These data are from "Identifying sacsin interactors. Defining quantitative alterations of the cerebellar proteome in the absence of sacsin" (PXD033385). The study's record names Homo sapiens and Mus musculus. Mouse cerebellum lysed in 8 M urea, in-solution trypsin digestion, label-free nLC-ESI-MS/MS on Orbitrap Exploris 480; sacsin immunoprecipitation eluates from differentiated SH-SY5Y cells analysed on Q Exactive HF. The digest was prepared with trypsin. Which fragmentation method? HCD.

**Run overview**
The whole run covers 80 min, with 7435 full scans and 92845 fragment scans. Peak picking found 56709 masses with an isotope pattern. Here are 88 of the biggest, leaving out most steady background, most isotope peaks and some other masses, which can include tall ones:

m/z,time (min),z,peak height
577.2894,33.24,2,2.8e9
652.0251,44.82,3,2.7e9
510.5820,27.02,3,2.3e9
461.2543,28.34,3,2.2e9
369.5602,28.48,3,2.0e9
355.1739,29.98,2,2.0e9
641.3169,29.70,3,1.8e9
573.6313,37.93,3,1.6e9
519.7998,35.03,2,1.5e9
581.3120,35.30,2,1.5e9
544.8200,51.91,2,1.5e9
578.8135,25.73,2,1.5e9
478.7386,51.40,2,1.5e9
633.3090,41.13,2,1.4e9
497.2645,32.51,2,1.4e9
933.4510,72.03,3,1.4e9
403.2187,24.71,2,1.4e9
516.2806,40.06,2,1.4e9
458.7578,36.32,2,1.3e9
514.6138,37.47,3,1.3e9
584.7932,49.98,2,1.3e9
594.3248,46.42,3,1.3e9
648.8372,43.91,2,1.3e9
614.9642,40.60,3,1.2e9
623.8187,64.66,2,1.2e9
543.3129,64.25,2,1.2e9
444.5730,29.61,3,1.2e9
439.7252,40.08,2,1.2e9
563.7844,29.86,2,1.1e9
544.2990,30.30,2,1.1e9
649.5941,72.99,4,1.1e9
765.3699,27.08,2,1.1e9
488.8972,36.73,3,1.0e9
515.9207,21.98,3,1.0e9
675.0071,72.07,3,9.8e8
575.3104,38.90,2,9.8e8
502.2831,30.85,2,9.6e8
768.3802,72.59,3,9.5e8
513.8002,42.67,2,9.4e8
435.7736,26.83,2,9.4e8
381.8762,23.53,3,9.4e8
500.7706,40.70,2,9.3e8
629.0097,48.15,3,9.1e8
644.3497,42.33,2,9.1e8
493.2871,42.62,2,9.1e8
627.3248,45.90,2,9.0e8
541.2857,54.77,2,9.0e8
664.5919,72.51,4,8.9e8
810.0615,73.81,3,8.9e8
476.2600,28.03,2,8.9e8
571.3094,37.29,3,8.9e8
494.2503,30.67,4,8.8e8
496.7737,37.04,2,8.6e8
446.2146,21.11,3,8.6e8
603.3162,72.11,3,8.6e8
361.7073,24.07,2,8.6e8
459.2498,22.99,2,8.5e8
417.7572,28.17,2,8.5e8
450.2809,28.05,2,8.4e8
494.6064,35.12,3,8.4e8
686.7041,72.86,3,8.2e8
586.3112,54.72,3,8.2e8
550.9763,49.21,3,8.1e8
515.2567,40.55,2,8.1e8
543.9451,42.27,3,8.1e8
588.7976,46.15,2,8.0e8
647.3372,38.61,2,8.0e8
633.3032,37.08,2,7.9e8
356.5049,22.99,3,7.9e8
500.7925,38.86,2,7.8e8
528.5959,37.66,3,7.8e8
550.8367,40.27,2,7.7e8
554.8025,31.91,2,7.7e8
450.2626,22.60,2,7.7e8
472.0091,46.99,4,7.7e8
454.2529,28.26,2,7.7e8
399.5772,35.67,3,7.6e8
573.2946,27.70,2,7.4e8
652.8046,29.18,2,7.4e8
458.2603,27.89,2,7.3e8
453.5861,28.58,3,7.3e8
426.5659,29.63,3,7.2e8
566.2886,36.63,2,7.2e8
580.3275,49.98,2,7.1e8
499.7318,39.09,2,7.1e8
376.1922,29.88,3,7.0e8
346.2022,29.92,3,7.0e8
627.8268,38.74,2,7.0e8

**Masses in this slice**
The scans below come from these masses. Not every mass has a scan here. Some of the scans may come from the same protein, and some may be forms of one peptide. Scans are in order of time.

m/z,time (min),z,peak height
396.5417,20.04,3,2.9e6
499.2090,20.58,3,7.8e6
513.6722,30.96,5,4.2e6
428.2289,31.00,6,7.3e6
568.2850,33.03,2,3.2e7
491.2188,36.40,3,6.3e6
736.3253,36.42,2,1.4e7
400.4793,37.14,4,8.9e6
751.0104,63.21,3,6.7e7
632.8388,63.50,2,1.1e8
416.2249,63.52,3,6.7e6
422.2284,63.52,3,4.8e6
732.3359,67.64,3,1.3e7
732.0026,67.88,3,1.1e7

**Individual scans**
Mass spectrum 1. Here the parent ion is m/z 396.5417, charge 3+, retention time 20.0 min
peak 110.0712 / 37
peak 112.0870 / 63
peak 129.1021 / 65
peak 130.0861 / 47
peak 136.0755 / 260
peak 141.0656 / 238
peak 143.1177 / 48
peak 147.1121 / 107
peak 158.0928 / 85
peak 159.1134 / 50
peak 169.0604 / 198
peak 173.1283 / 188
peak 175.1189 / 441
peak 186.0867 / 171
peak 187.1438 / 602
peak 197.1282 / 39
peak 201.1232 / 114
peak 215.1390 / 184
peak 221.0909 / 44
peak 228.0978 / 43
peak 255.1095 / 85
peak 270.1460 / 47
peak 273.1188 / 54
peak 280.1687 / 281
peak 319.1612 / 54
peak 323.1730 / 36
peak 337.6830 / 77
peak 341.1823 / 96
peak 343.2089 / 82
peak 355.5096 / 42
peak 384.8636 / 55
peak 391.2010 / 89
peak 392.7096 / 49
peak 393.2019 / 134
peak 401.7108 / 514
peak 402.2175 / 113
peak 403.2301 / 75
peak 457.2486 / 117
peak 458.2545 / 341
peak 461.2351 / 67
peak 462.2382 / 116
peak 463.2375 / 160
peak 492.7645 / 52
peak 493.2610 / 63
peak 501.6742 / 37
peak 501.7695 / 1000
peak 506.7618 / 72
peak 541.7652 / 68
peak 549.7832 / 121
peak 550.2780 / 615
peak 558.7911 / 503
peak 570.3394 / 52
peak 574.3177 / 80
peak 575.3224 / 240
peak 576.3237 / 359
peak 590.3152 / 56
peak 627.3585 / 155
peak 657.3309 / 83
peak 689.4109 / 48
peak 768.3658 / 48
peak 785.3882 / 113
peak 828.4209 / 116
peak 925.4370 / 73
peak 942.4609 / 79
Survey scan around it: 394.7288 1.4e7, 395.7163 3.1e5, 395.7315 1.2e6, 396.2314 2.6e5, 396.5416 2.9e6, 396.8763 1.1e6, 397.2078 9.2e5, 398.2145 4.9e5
Proposed peptides:
1. ANSLQDRIDR (prob. 0.99)
Source protein: Actin-binding protein WASF3 (Wasf3, Q8VHI6)
Peak labels: 112.0870 is Imm-R-NH3, 158.0928 is a2, 169.0604 is b2-NH3, 173.1283 is SL-CO internal, 175.1189 is y1, 186.0867 is b2, 201.1232 is SL internal, 255.1095 is b3-H2O, 273.1188 is b3, 280.1687 is y4 2+, 337.6830 is y5 2+, 392.7096 is y6-H2O 2+, 393.2019 is b7 2+, 401.7108 is y6 2+, 403.2301 is y3, 458.2545 is y7 2+, 492.7645 is y8-H2O 2+, 493.2610 is y8-NH3 2+, 501.7695 is y8 2+, 549.7832 is y9-H2O 2+, 550.2780 is y9-NH3 2+, 558.7911 is y9 2+, 657.3309 is y5-NH3, 768.3658 is b7-NH3, 785.3882 is b7

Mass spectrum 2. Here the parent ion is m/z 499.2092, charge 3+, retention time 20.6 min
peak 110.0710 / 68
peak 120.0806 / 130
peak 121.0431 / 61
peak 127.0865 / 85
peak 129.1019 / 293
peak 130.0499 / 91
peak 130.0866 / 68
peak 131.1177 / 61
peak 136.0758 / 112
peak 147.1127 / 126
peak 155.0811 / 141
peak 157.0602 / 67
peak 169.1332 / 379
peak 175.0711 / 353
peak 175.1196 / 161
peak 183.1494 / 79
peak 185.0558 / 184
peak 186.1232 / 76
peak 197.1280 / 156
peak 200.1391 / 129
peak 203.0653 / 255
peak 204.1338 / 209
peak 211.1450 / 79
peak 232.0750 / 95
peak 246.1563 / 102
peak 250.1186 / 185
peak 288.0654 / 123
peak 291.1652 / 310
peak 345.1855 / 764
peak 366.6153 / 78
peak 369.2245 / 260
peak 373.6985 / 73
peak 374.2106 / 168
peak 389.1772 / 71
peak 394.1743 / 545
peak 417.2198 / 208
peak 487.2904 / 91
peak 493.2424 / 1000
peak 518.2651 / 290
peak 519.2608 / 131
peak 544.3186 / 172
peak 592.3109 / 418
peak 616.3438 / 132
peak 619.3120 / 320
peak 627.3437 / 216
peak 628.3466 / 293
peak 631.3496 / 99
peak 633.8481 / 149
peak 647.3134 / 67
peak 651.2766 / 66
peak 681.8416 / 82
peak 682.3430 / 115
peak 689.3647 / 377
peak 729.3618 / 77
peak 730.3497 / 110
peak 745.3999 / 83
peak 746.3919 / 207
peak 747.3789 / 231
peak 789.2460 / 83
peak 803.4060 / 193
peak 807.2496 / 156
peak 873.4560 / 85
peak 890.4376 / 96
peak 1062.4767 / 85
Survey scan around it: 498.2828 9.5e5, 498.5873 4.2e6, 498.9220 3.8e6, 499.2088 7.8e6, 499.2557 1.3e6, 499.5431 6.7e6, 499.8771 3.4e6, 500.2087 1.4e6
Proposed peptides:
1. DSCQGDSGGPVVCSGK (prob. 0.99)
Source protein: Serine protease 1 (PRSS1, P00760, Bos taurus), a common contaminant
Peak labels: 127.0865 is GP-CO internal, 129.1019 is y1-H2O, 130.0866 is y1-NH3, 147.1127 is y1, 155.0811 is GP internal, 169.1332 is PV-CO internal, 175.0711 is a2, 185.0558 is b2-H2O, 186.1232 is y2-H2O, 197.1280 is PV internal, 203.0653 is b2, 204.1338 is y2, 232.0750 is CQ internal, 288.0654 is b3-H2O, 291.1652 is y3, 345.1855 is y7 2+, 373.6985 is y8 2+, 394.1743 is y4, 493.2424 is y5, 592.3109 is y6, 689.3647 is y7, 729.3618 is y8-NH3, 746.3919 is y8, 789.2460 is b9-H2O, 803.4060 is y9, 807.2496 is b9, 890.4376 is y10, 1062.4767 is y12

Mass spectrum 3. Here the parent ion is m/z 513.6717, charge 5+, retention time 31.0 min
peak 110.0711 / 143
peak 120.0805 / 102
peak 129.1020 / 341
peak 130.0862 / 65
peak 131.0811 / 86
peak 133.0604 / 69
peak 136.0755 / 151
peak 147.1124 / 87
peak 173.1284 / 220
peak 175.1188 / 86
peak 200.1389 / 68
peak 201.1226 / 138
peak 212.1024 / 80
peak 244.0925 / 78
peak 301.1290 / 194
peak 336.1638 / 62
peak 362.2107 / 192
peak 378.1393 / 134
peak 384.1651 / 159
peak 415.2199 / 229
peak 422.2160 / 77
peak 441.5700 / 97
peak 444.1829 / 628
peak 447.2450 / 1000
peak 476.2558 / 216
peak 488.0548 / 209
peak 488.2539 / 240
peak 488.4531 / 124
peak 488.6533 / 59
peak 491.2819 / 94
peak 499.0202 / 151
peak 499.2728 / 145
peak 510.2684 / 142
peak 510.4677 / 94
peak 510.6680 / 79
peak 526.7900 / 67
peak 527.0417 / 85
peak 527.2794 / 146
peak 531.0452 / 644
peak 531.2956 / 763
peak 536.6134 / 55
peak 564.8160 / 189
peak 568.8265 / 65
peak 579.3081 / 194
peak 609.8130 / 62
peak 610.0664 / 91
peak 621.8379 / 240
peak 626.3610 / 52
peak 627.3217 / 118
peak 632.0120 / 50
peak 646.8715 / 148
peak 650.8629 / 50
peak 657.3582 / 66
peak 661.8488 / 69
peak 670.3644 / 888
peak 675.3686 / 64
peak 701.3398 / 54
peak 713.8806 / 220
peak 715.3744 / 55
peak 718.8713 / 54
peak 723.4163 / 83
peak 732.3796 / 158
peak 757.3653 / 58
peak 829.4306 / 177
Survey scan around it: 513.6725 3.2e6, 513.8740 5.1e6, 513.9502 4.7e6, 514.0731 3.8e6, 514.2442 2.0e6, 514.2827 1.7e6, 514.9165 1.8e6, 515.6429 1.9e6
Proposed peptides:
1. RGDDARPGPWRPFVKPGGWREK (prob. 0.90)
Source protein: Eukaryotic translation initiation factor 3 subunit A (Eif3a, P23116)
Peak labels: 120.0805 is Imm-F, 129.1020 is y1-H2O, 130.0862 is y1-NH3, 147.1124 is y1, 212.1024 is PGG internal, 301.1290 is GGW internal, 336.1638 is b6 2+, 415.2199 is y7 2+, 422.2160 is b11 3+, 444.1829 is b4, 510.2684 is precursor-NH3 5+, 510.4677 is precursor-NH3 5+ iso1, 510.6680 is precursor-NH3 5+ iso2, 536.6134 is b14 3+, 579.3081 is b15 3+, 632.0120 is y16 3+, 650.8629 is y11 2+, 732.3796 is y6, 829.4306 is y7

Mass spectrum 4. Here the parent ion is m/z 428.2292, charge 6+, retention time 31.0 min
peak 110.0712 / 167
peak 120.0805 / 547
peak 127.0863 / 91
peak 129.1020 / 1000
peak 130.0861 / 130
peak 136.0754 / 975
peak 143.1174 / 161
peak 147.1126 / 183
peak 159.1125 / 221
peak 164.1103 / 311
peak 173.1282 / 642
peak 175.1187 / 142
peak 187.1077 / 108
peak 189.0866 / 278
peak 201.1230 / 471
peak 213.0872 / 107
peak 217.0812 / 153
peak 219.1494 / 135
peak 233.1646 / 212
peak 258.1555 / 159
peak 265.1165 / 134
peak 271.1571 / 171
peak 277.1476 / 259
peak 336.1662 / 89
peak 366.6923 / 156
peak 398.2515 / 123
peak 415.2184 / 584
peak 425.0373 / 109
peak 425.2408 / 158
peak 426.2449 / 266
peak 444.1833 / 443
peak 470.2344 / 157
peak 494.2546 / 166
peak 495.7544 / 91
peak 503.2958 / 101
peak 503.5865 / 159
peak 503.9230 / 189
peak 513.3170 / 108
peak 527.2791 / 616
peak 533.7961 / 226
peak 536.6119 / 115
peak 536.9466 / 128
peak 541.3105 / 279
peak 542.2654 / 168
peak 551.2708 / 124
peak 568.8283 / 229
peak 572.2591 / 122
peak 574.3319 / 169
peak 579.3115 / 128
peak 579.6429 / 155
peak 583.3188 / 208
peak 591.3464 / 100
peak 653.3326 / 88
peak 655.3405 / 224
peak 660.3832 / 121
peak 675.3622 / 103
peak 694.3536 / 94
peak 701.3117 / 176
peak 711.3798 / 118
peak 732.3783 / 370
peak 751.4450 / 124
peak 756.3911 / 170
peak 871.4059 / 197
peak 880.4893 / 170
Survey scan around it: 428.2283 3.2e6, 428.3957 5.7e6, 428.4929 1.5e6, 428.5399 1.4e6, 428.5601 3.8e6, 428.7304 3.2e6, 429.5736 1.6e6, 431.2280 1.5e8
Same neutral mass as scan 3, at another charge and at about the same time. The peaks in common include that scan's b4, b6 2+, b14 3+, b15 3+, y1, y6 and y7 2+.
Proposed peptides:
1. RGDDARPGPWRPFVKPGGWREK (prob. 0.90)
Source protein: Eukaryotic translation initiation factor 3 subunit A (Eif3a, P23116)
Peak labels: 120.0805 is Imm-F, 129.1020 is y1-H2O, 130.0861 is y1-NH3, 147.1126 is y1, 277.1476 is y7 3+, 336.1662 is b6 2+, 366.6923 is y6 2+, 415.2184 is y7 2+, 444.1833 is b4, 503.5865 is b13 3+, 503.9230 is b13 3+ iso1, 536.6119 is b14 3+, 536.9466 is b14 3+ iso1, 579.3115 is b15 3+, 579.6429 is b15 3+ iso1, 675.3622 is y5, 732.3783 is y6

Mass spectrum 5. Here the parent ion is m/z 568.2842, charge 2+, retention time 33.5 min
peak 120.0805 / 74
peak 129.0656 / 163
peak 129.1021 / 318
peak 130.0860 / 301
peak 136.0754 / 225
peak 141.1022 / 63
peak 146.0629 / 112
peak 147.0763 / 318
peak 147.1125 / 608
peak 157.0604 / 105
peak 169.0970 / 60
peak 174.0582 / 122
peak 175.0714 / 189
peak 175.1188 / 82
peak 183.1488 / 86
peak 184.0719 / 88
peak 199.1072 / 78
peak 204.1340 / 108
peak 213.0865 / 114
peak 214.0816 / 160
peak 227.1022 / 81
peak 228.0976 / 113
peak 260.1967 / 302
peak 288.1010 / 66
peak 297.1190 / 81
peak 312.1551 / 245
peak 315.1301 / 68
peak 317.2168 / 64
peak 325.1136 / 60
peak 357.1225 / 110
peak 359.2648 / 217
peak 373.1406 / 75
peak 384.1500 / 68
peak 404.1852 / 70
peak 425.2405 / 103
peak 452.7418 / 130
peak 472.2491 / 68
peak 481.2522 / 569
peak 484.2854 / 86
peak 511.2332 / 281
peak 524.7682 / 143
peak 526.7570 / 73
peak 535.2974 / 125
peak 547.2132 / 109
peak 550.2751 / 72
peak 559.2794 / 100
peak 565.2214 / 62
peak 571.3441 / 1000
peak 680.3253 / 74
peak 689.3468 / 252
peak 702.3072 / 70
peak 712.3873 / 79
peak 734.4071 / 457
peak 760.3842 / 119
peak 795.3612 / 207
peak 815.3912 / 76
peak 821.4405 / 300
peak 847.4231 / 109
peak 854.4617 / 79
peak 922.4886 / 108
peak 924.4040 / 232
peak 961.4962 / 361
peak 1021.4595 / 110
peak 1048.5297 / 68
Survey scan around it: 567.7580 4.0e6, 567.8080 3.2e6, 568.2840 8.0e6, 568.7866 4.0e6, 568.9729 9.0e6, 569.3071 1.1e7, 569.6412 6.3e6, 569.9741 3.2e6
Proposed peptides:
1. SSGT(-18.01)SYPDVLK (prob. 0.85)
Source protein: Serine protease 1 (PRSS1, P00760, Bos taurus), a common contaminant
Peak labels: 129.1021 is y1-H2O, 130.0860 is y1-NH3, 136.0754 is Imm-Y, 147.0763 is a2, 147.1125 is y1, 157.0604 is b2-H2O, 175.0714 is b2, 213.0865 is PD internal, 214.0816 is b3-H2O, 228.0976 is SGT(-18.01) internal, 260.1967 is y2, 297.1190 is b4-H2O, 312.1551 is PDV internal, 315.1301 is b4, 359.2648 is y3, 384.1500 is b5-H2O, 425.2405 is PDVL internal, 452.7418 is y8 2+, 472.2491 is y9-H2O 2+, 481.2522 is y9 2+, 524.7682 is y10 2+, 547.2132 is b6-H2O, 559.2794 is precursor-H2O 2+, 565.2214 is b6, 571.3441 is y5, 734.4071 is y6, 821.4405 is y7, 961.4962 is y9, 1048.5297 is y10

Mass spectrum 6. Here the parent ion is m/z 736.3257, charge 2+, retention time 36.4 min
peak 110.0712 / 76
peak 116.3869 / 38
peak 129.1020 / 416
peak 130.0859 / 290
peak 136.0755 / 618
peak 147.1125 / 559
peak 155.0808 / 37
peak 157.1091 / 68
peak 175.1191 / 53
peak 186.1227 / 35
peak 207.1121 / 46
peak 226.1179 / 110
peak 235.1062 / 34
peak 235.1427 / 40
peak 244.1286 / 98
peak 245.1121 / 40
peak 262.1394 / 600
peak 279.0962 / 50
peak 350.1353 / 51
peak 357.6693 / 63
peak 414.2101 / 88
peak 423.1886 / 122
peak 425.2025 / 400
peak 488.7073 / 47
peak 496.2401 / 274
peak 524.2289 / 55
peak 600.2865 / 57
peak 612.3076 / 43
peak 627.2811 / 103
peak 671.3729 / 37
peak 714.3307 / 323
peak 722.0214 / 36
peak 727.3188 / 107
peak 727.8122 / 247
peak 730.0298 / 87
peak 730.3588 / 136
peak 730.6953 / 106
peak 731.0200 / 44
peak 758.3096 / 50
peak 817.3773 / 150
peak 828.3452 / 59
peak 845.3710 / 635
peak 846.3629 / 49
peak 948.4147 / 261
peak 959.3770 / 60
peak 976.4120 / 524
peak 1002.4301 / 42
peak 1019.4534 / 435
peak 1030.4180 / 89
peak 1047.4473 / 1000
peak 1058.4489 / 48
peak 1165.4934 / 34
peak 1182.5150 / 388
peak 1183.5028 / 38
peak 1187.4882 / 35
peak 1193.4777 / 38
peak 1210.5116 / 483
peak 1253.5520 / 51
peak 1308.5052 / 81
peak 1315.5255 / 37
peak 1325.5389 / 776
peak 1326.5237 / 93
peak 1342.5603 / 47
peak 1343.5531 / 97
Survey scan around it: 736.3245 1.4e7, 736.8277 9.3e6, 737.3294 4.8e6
Proposed peptides:
1. RQEWNMMAYDK (prob. 0.99)
Source protein: Actin-binding protein WASF3 (Wasf3, Q8VHI6)
Peak labels: 129.1020 is y1-H2O, 130.0859 is y1-NH3, 136.0755 is Imm-Y, 147.1125 is y1, 207.1121 is AY-CO internal, 235.1062 is AY internal, 244.1286 is y2-H2O, 245.1121 is y2-NH3, 262.1394 is y2, 279.0962 is YD internal, 350.1353 is AYD internal, 357.6693 is b5 2+, 414.2101 is b3, 423.1886 is b6 2+, 425.2025 is y3, 488.7073 is b7 2+, 496.2401 is y4, 524.2289 is b8 2+, 600.2865 is b4, 627.2811 is y5, 714.3307 is b5, 727.3188 is precursor-H2O 2+, 727.8122 is precursor-NH3 2+, 817.3773 is a6, 828.3452 is b6-NH3, 845.3710 is b6, 948.4147 is a7, 959.3770 is b7-NH3, 976.4120 is b7, 1019.4534 is a8, 1030.4180 is b8-NH3, 1047.4473 is b8, 1058.4489 is y8, 1182.5150 is a9, 1187.4882 is y9, 1193.4777 is b9-NH3, 1210.5116 is b9, 1308.5052 is b10-NH3, 1325.5389 is b10

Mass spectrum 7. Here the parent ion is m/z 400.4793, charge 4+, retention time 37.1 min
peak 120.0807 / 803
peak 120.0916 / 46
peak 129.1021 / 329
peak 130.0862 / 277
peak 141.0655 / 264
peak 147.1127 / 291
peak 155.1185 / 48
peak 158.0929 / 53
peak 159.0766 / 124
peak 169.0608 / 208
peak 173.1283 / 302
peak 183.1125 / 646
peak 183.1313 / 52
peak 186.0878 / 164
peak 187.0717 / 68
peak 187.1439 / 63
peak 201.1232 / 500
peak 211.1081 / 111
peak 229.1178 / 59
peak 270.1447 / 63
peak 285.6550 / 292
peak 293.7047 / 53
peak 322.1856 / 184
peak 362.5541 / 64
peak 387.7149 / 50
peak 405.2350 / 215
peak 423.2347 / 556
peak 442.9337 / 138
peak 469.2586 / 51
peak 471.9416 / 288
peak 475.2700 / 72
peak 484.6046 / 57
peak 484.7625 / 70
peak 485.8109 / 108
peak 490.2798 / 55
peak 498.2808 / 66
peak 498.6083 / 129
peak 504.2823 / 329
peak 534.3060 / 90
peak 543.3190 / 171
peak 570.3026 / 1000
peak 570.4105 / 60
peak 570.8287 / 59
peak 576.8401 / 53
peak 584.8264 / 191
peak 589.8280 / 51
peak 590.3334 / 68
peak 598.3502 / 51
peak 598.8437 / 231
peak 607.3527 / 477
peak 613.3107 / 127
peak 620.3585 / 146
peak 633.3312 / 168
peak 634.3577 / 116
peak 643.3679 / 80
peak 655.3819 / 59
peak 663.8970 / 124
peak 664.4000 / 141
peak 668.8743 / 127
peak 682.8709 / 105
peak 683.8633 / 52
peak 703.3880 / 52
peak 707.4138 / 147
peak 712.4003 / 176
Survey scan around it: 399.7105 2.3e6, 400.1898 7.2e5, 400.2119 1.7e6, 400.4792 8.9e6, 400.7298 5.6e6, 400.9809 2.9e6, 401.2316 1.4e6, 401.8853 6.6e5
Compared with scan 1, the neutral mass is about 411.28 Da heavier. Shared peaks include scan 1's b2. Shifted by that mass, divided by the ion's charge: that scan's y4 2+ to 485.8109 (y8 2+ here), y5 2+ to 543.3190 (y9 2+ here), y6 2+ to 607.3527 (y10 2+ here), y7 2+ to 663.8970 (y11 2+ here), y8 2+ to 707.4138 (y12 2+ here).
Proposed peptides:
1. ANSLQDRIDRLAVK (prob. 0.99)
Source protein: Actin-binding protein WASF3 (Wasf3, Q8VHI6)
Peak labels: 129.1021 is y1-H2O, 130.0862 is y1-NH3, 147.1127 is y1, 158.0929 is a2, 169.0608 is b2-NH3, 186.0878 is b2, 293.7047 is y5 2+, 362.5541 is y9 3+, 405.2350 is y10 3+, 442.9337 is y11 3+, 471.9416 is y12 3+, 485.8109 is y8 2+, 543.3190 is y9 2+, 598.3502 is y10-H2O 2+, 598.8437 is y10-NH3 2+, 607.3527 is y10 2+, 633.3312 is b11-NH3 2+, 655.3819 is y11-NH3 2+, 663.8970 is y11 2+, 664.4000 is y11 2+ iso1, 707.4138 is y12 2+

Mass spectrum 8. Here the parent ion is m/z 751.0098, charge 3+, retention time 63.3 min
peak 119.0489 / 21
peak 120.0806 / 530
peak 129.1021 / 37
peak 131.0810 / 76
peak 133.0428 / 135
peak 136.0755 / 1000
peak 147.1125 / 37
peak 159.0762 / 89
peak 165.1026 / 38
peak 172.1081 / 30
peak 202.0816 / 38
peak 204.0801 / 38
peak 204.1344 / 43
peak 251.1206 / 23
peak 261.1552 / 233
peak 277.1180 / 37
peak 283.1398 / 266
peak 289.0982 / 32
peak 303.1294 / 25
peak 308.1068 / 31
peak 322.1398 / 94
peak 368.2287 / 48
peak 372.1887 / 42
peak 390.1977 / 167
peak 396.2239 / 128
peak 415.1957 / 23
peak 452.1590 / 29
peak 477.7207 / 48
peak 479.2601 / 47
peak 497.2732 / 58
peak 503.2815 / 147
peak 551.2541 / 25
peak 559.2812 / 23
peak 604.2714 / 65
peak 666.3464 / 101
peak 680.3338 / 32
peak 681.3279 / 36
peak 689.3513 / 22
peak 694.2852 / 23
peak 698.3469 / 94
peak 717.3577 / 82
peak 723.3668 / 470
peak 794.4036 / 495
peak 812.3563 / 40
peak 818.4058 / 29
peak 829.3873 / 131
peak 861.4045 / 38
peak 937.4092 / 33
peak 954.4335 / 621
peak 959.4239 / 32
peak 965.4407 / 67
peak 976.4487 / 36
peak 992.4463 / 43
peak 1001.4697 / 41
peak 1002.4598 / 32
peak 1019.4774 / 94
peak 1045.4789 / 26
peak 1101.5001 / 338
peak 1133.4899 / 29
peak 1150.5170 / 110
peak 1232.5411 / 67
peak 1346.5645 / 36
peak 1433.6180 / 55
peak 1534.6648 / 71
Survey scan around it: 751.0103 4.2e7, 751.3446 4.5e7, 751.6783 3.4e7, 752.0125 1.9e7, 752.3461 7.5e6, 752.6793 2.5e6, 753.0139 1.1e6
Proposed peptides:
1. SAYPGQITSNMFC(+57.02)AGYLEGGK (prob. 0.99)
Source protein: Serine protease 1 (PRSS1, P00760, Bos taurus), a common contaminant
Peak labels: 120.0806 is Imm-F, 129.1021 is y1-H2O, 131.0810 is y3 2+, 133.0428 is Imm-C(cam), 136.0755 is Imm-Y, 147.1125 is y1, 159.0762 is b2, 202.0816 is SN internal, 204.1344 is y2, 261.1552 is y3, 283.1398 is PGQ internal, 289.0982 is C(+57.02)AG internal, 303.1294 is TSN internal, 308.1068 is FC(+57.02) internal, 322.1398 is b3, 372.1887 is y4-H2O, 390.1977 is y4, 396.2239 is PGQI internal, 452.1590 is C(+57.02)AGY internal, 477.7207 is y9 2+, 497.2732 is PGQIT internal, 503.2815 is y5, 551.2541 is y10 2+, 604.2714 is b6, 666.3464 is y6, 717.3577 is b7, 723.3668 is y7, 794.4036 is y8, 818.4058 is b8, 937.4092 is y9-NH3, 954.4335 is y9, 965.4407 is y18 2+, 1001.4697 is b10-H2O, 1002.4598 is b10-NH3, 1019.4774 is b10, 1101.5001 is y10, 1133.4899 is b11-NH3, 1150.5170 is b11, 1232.5411 is y11, 1433.6180 is y13, 1534.6648 is y14

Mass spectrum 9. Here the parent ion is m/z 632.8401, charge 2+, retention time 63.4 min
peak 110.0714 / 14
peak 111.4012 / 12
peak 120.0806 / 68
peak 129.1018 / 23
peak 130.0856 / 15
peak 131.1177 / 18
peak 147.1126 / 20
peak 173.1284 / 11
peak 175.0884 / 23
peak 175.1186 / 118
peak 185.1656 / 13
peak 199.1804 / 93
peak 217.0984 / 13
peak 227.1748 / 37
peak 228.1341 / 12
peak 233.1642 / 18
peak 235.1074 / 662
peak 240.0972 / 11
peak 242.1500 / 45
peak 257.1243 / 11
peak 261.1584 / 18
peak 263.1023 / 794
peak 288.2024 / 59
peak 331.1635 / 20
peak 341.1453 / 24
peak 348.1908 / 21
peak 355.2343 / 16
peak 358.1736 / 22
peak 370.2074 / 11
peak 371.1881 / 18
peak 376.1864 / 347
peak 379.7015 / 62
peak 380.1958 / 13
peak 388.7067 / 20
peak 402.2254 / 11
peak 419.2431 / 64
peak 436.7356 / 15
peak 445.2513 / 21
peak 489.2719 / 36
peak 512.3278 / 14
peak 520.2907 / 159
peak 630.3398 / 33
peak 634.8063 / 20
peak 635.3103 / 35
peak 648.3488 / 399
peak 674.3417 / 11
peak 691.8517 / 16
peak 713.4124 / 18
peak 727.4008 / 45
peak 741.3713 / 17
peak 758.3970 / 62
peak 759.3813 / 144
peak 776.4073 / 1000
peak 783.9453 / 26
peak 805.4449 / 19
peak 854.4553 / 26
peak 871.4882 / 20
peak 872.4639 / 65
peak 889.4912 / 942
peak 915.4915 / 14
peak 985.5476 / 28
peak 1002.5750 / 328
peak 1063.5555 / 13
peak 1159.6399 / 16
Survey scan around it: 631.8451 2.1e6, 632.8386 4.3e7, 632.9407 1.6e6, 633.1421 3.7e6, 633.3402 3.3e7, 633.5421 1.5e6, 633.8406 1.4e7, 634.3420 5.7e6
Proposed peptides:
1. DFLLQQTMLR (prob. 0.99)
Source protein: Lactoylglutathione lyase (Glo1, Q9CPU0)
Peak labels: 120.0806 is Imm-F, 175.1186 is y1, 199.1804 is LL-CO internal, 227.1748 is LL internal, 233.1642 is FL-CO internal, 235.1074 is a2, 242.1500 is LQ internal, 257.1243 is QQ internal, 261.1584 is FL internal, 263.1023 is b2, 288.2024 is y2, 348.1908 is a3, 355.2343 is LLQ internal, 358.1736 is b3-H2O, 370.2074 is LQQ internal, 376.1864 is b3, 379.7015 is y6-H2O 2+, 380.1958 is y6-NH3 2+, 388.7067 is y6 2+, 419.2431 is y3, 436.7356 is y7-NH3 2+, 445.2513 is y7 2+, 489.2719 is b4, 520.2907 is y4, 630.3398 is y5-H2O, 648.3488 is y5, 758.3970 is y6-H2O, 759.3813 is y6-NH3, 776.4073 is y6, 871.4882 is y7-H2O, 872.4639 is y7-NH3, 889.4912 is y7, 985.5476 is y8-NH3, 1002.5750 is y8

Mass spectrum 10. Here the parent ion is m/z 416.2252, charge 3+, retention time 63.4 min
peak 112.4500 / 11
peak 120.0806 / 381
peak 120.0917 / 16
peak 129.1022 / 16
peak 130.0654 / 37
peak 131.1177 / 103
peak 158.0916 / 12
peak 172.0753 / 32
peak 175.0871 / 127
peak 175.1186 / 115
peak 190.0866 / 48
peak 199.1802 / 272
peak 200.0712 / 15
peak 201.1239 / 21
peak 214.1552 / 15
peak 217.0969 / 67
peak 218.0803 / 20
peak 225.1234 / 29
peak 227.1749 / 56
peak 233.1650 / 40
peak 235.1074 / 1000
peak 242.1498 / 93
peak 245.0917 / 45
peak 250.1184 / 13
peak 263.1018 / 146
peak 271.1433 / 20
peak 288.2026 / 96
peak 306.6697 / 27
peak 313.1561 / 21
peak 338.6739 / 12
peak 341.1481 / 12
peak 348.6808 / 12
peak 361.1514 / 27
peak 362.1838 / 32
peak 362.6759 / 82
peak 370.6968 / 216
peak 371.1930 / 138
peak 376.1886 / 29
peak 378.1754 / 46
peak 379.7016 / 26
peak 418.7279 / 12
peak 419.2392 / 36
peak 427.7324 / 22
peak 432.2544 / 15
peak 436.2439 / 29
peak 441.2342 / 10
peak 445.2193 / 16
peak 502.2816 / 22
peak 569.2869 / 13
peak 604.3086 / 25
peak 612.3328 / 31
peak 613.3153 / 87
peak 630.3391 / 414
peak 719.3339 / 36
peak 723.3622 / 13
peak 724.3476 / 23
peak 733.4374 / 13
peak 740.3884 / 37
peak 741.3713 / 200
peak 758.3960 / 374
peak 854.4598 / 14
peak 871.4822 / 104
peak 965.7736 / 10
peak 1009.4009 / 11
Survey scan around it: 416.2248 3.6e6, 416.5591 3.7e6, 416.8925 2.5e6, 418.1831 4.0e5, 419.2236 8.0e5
Compared with scan 9, the neutral mass is about 18.01 Da lighter. Shared peaks include that scan's b2, b3, y1, y2 and y3. Shifted by that mass, divided by the ion's charge: that scan's y4 to 502.2816, y5 to 630.3391, y6 to 758.3960, y6 2+ to 379.7016, y7 to 871.4822.
Proposed peptides:
1. DFLLQQT(-18.01)MLR (prob. 0.90)
Source protein: Lactoylglutathione lyase (Glo1, Q9CPU0)
Peak labels: 120.0806 is Imm-F, 158.0916 is y1-NH3, 175.1186 is y1, 199.1802 is LL-CO internal, 214.1552 is LQ-CO internal, 227.1749 is LL internal, 235.1074 is a2, 242.1498 is LQ internal, 245.0917 is b2-H2O, 263.1018 is b2, 288.2026 is y2, 306.6697 is y5-H2O 2+, 370.6968 is y6-H2O 2+, 371.1930 is y6-NH3 2+, 376.1886 is b3, 379.7016 is y6 2+, 419.2392 is y3, 427.7324 is y7-NH3 2+, 436.2439 is y7 2+, 502.2816 is y4, 612.3328 is y5-H2O, 613.3153 is y5-NH3, 630.3391 is y5, 740.3884 is y6-H2O, 741.3713 is y6-NH3, 758.3960 is y6, 854.4598 is y7-NH3, 871.4822 is y7

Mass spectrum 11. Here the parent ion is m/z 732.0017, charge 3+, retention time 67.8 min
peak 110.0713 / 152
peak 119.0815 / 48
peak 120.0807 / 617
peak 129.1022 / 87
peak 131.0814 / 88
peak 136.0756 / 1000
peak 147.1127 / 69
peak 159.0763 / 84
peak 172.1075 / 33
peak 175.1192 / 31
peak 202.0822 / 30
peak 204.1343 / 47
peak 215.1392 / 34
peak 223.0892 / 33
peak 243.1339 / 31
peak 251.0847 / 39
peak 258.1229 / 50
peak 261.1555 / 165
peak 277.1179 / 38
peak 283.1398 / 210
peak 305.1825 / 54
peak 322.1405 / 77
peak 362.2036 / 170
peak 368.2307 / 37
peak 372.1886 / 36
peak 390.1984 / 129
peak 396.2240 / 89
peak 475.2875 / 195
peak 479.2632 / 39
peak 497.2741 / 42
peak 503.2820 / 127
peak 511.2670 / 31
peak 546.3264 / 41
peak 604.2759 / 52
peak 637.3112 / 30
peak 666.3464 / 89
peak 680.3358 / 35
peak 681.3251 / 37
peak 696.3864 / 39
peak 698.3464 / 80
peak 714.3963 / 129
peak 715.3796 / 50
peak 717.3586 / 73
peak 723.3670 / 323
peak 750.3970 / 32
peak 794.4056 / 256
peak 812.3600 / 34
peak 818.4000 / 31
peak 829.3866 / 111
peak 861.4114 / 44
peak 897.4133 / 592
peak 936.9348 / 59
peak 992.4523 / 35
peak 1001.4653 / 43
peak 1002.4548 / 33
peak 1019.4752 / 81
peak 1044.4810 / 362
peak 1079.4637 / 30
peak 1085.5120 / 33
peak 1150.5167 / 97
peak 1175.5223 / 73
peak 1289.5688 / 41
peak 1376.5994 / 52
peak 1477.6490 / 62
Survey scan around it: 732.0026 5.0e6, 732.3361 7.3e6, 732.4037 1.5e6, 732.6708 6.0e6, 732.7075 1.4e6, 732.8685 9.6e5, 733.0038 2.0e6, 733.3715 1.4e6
Relative to scan 8, this peptide measures about 57.02 Da lighter. Shared peaks include that scan's y2, y3, y3 2+, y4, y5, y6, y7 and y8. Moved by the same mass: scan 8's y9 to 897.4133, y10 to 1044.4810, y11 to 1175.5223, y13 to 1376.5994, y14 to 1477.6490.
Proposed peptides:
1. SAYPGQITSNMFCAGYLEGGK (prob. 0.99)
Source protein: Serine protease 1 (PRSS1, P00760, Bos taurus), a common contaminant
Peak labels: 120.0807 is Imm-F, 129.1022 is y1-H2O, 131.0814 is y3 2+, 136.0756 is Imm-Y, 147.1127 is y1, 159.0763 is b2, 202.0822 is SN internal, 204.1343 is y2, 215.1392 is IT internal, 223.0892 is FC-CO internal, 243.1339 is LE internal, 251.0847 is FC internal, 261.1555 is y3, 283.1398 is PGQ internal, 322.1405 is b3, 372.1886 is y4-H2O, 390.1984 is y4, 396.2240 is PGQI internal, 497.2741 is PGQIT internal, 503.2820 is y5, 604.2759 is b6, 666.3464 is y6, 717.3586 is b7, 723.3670 is y7, 794.4056 is y8, 818.4000 is b8, 897.4133 is y9, 936.9348 is y18 2+, 1001.4653 is b10-H2O, 1002.4548 is b10-NH3, 1019.4752 is b10, 1044.4810 is y10, 1150.5167 is b11, 1175.5223 is y11, 1289.5688 is y12, 1376.5994 is y13, 1477.6490 is y14

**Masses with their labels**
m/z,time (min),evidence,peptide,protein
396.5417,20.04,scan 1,ANSLQDRIDR,Wasf3
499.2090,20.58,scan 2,DSCQGDSGGPVVCSGK,"PRSS1 of Bos taurus, a contaminant"
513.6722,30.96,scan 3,RGDDARPGPWRPFVKPGGWREK,Eif3a
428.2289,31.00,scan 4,RGDDARPGPWRPFVKPGGWREK,Eif3a
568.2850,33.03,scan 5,SSGT(-18.01)SYPDVLK,"PRSS1 of Bos taurus, a contaminant"
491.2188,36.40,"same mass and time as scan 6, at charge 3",RQEWNMMAYDK,Wasf3
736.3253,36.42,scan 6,RQEWNMMAYDK,Wasf3
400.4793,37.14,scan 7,ANSLQDRIDRLAVK,Wasf3
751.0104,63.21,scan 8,SAYPGQITSNMFC(+57.02)AGYLEGGK,"PRSS1 of Bos taurus, a contaminant"
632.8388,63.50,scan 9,DFLLQQTMLR,Glo1
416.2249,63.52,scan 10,DFLLQQT(-18.01)MLR,Glo1
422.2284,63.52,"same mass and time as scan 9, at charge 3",DFLLQQTMLR,Glo1
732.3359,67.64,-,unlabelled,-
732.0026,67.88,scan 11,SAYPGQITSNMFCAGYLEGGK,"PRSS1 of Bos taurus, a contaminant"

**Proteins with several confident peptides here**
- Scans 1, 6 and 7: 3 peptides of Actin-binding protein WASF3 (Wasf3, Q8VHI6). These scans cover residues 66-79 and 202-212 of its 501 residues.
- Scans 2, 5, 8 and 11: 3 peptides of Serine protease 1 (PRSS1, P00760, Bos taurus), a common contaminant. These scans cover residues 149-159 and 173-209 of its 246 residues.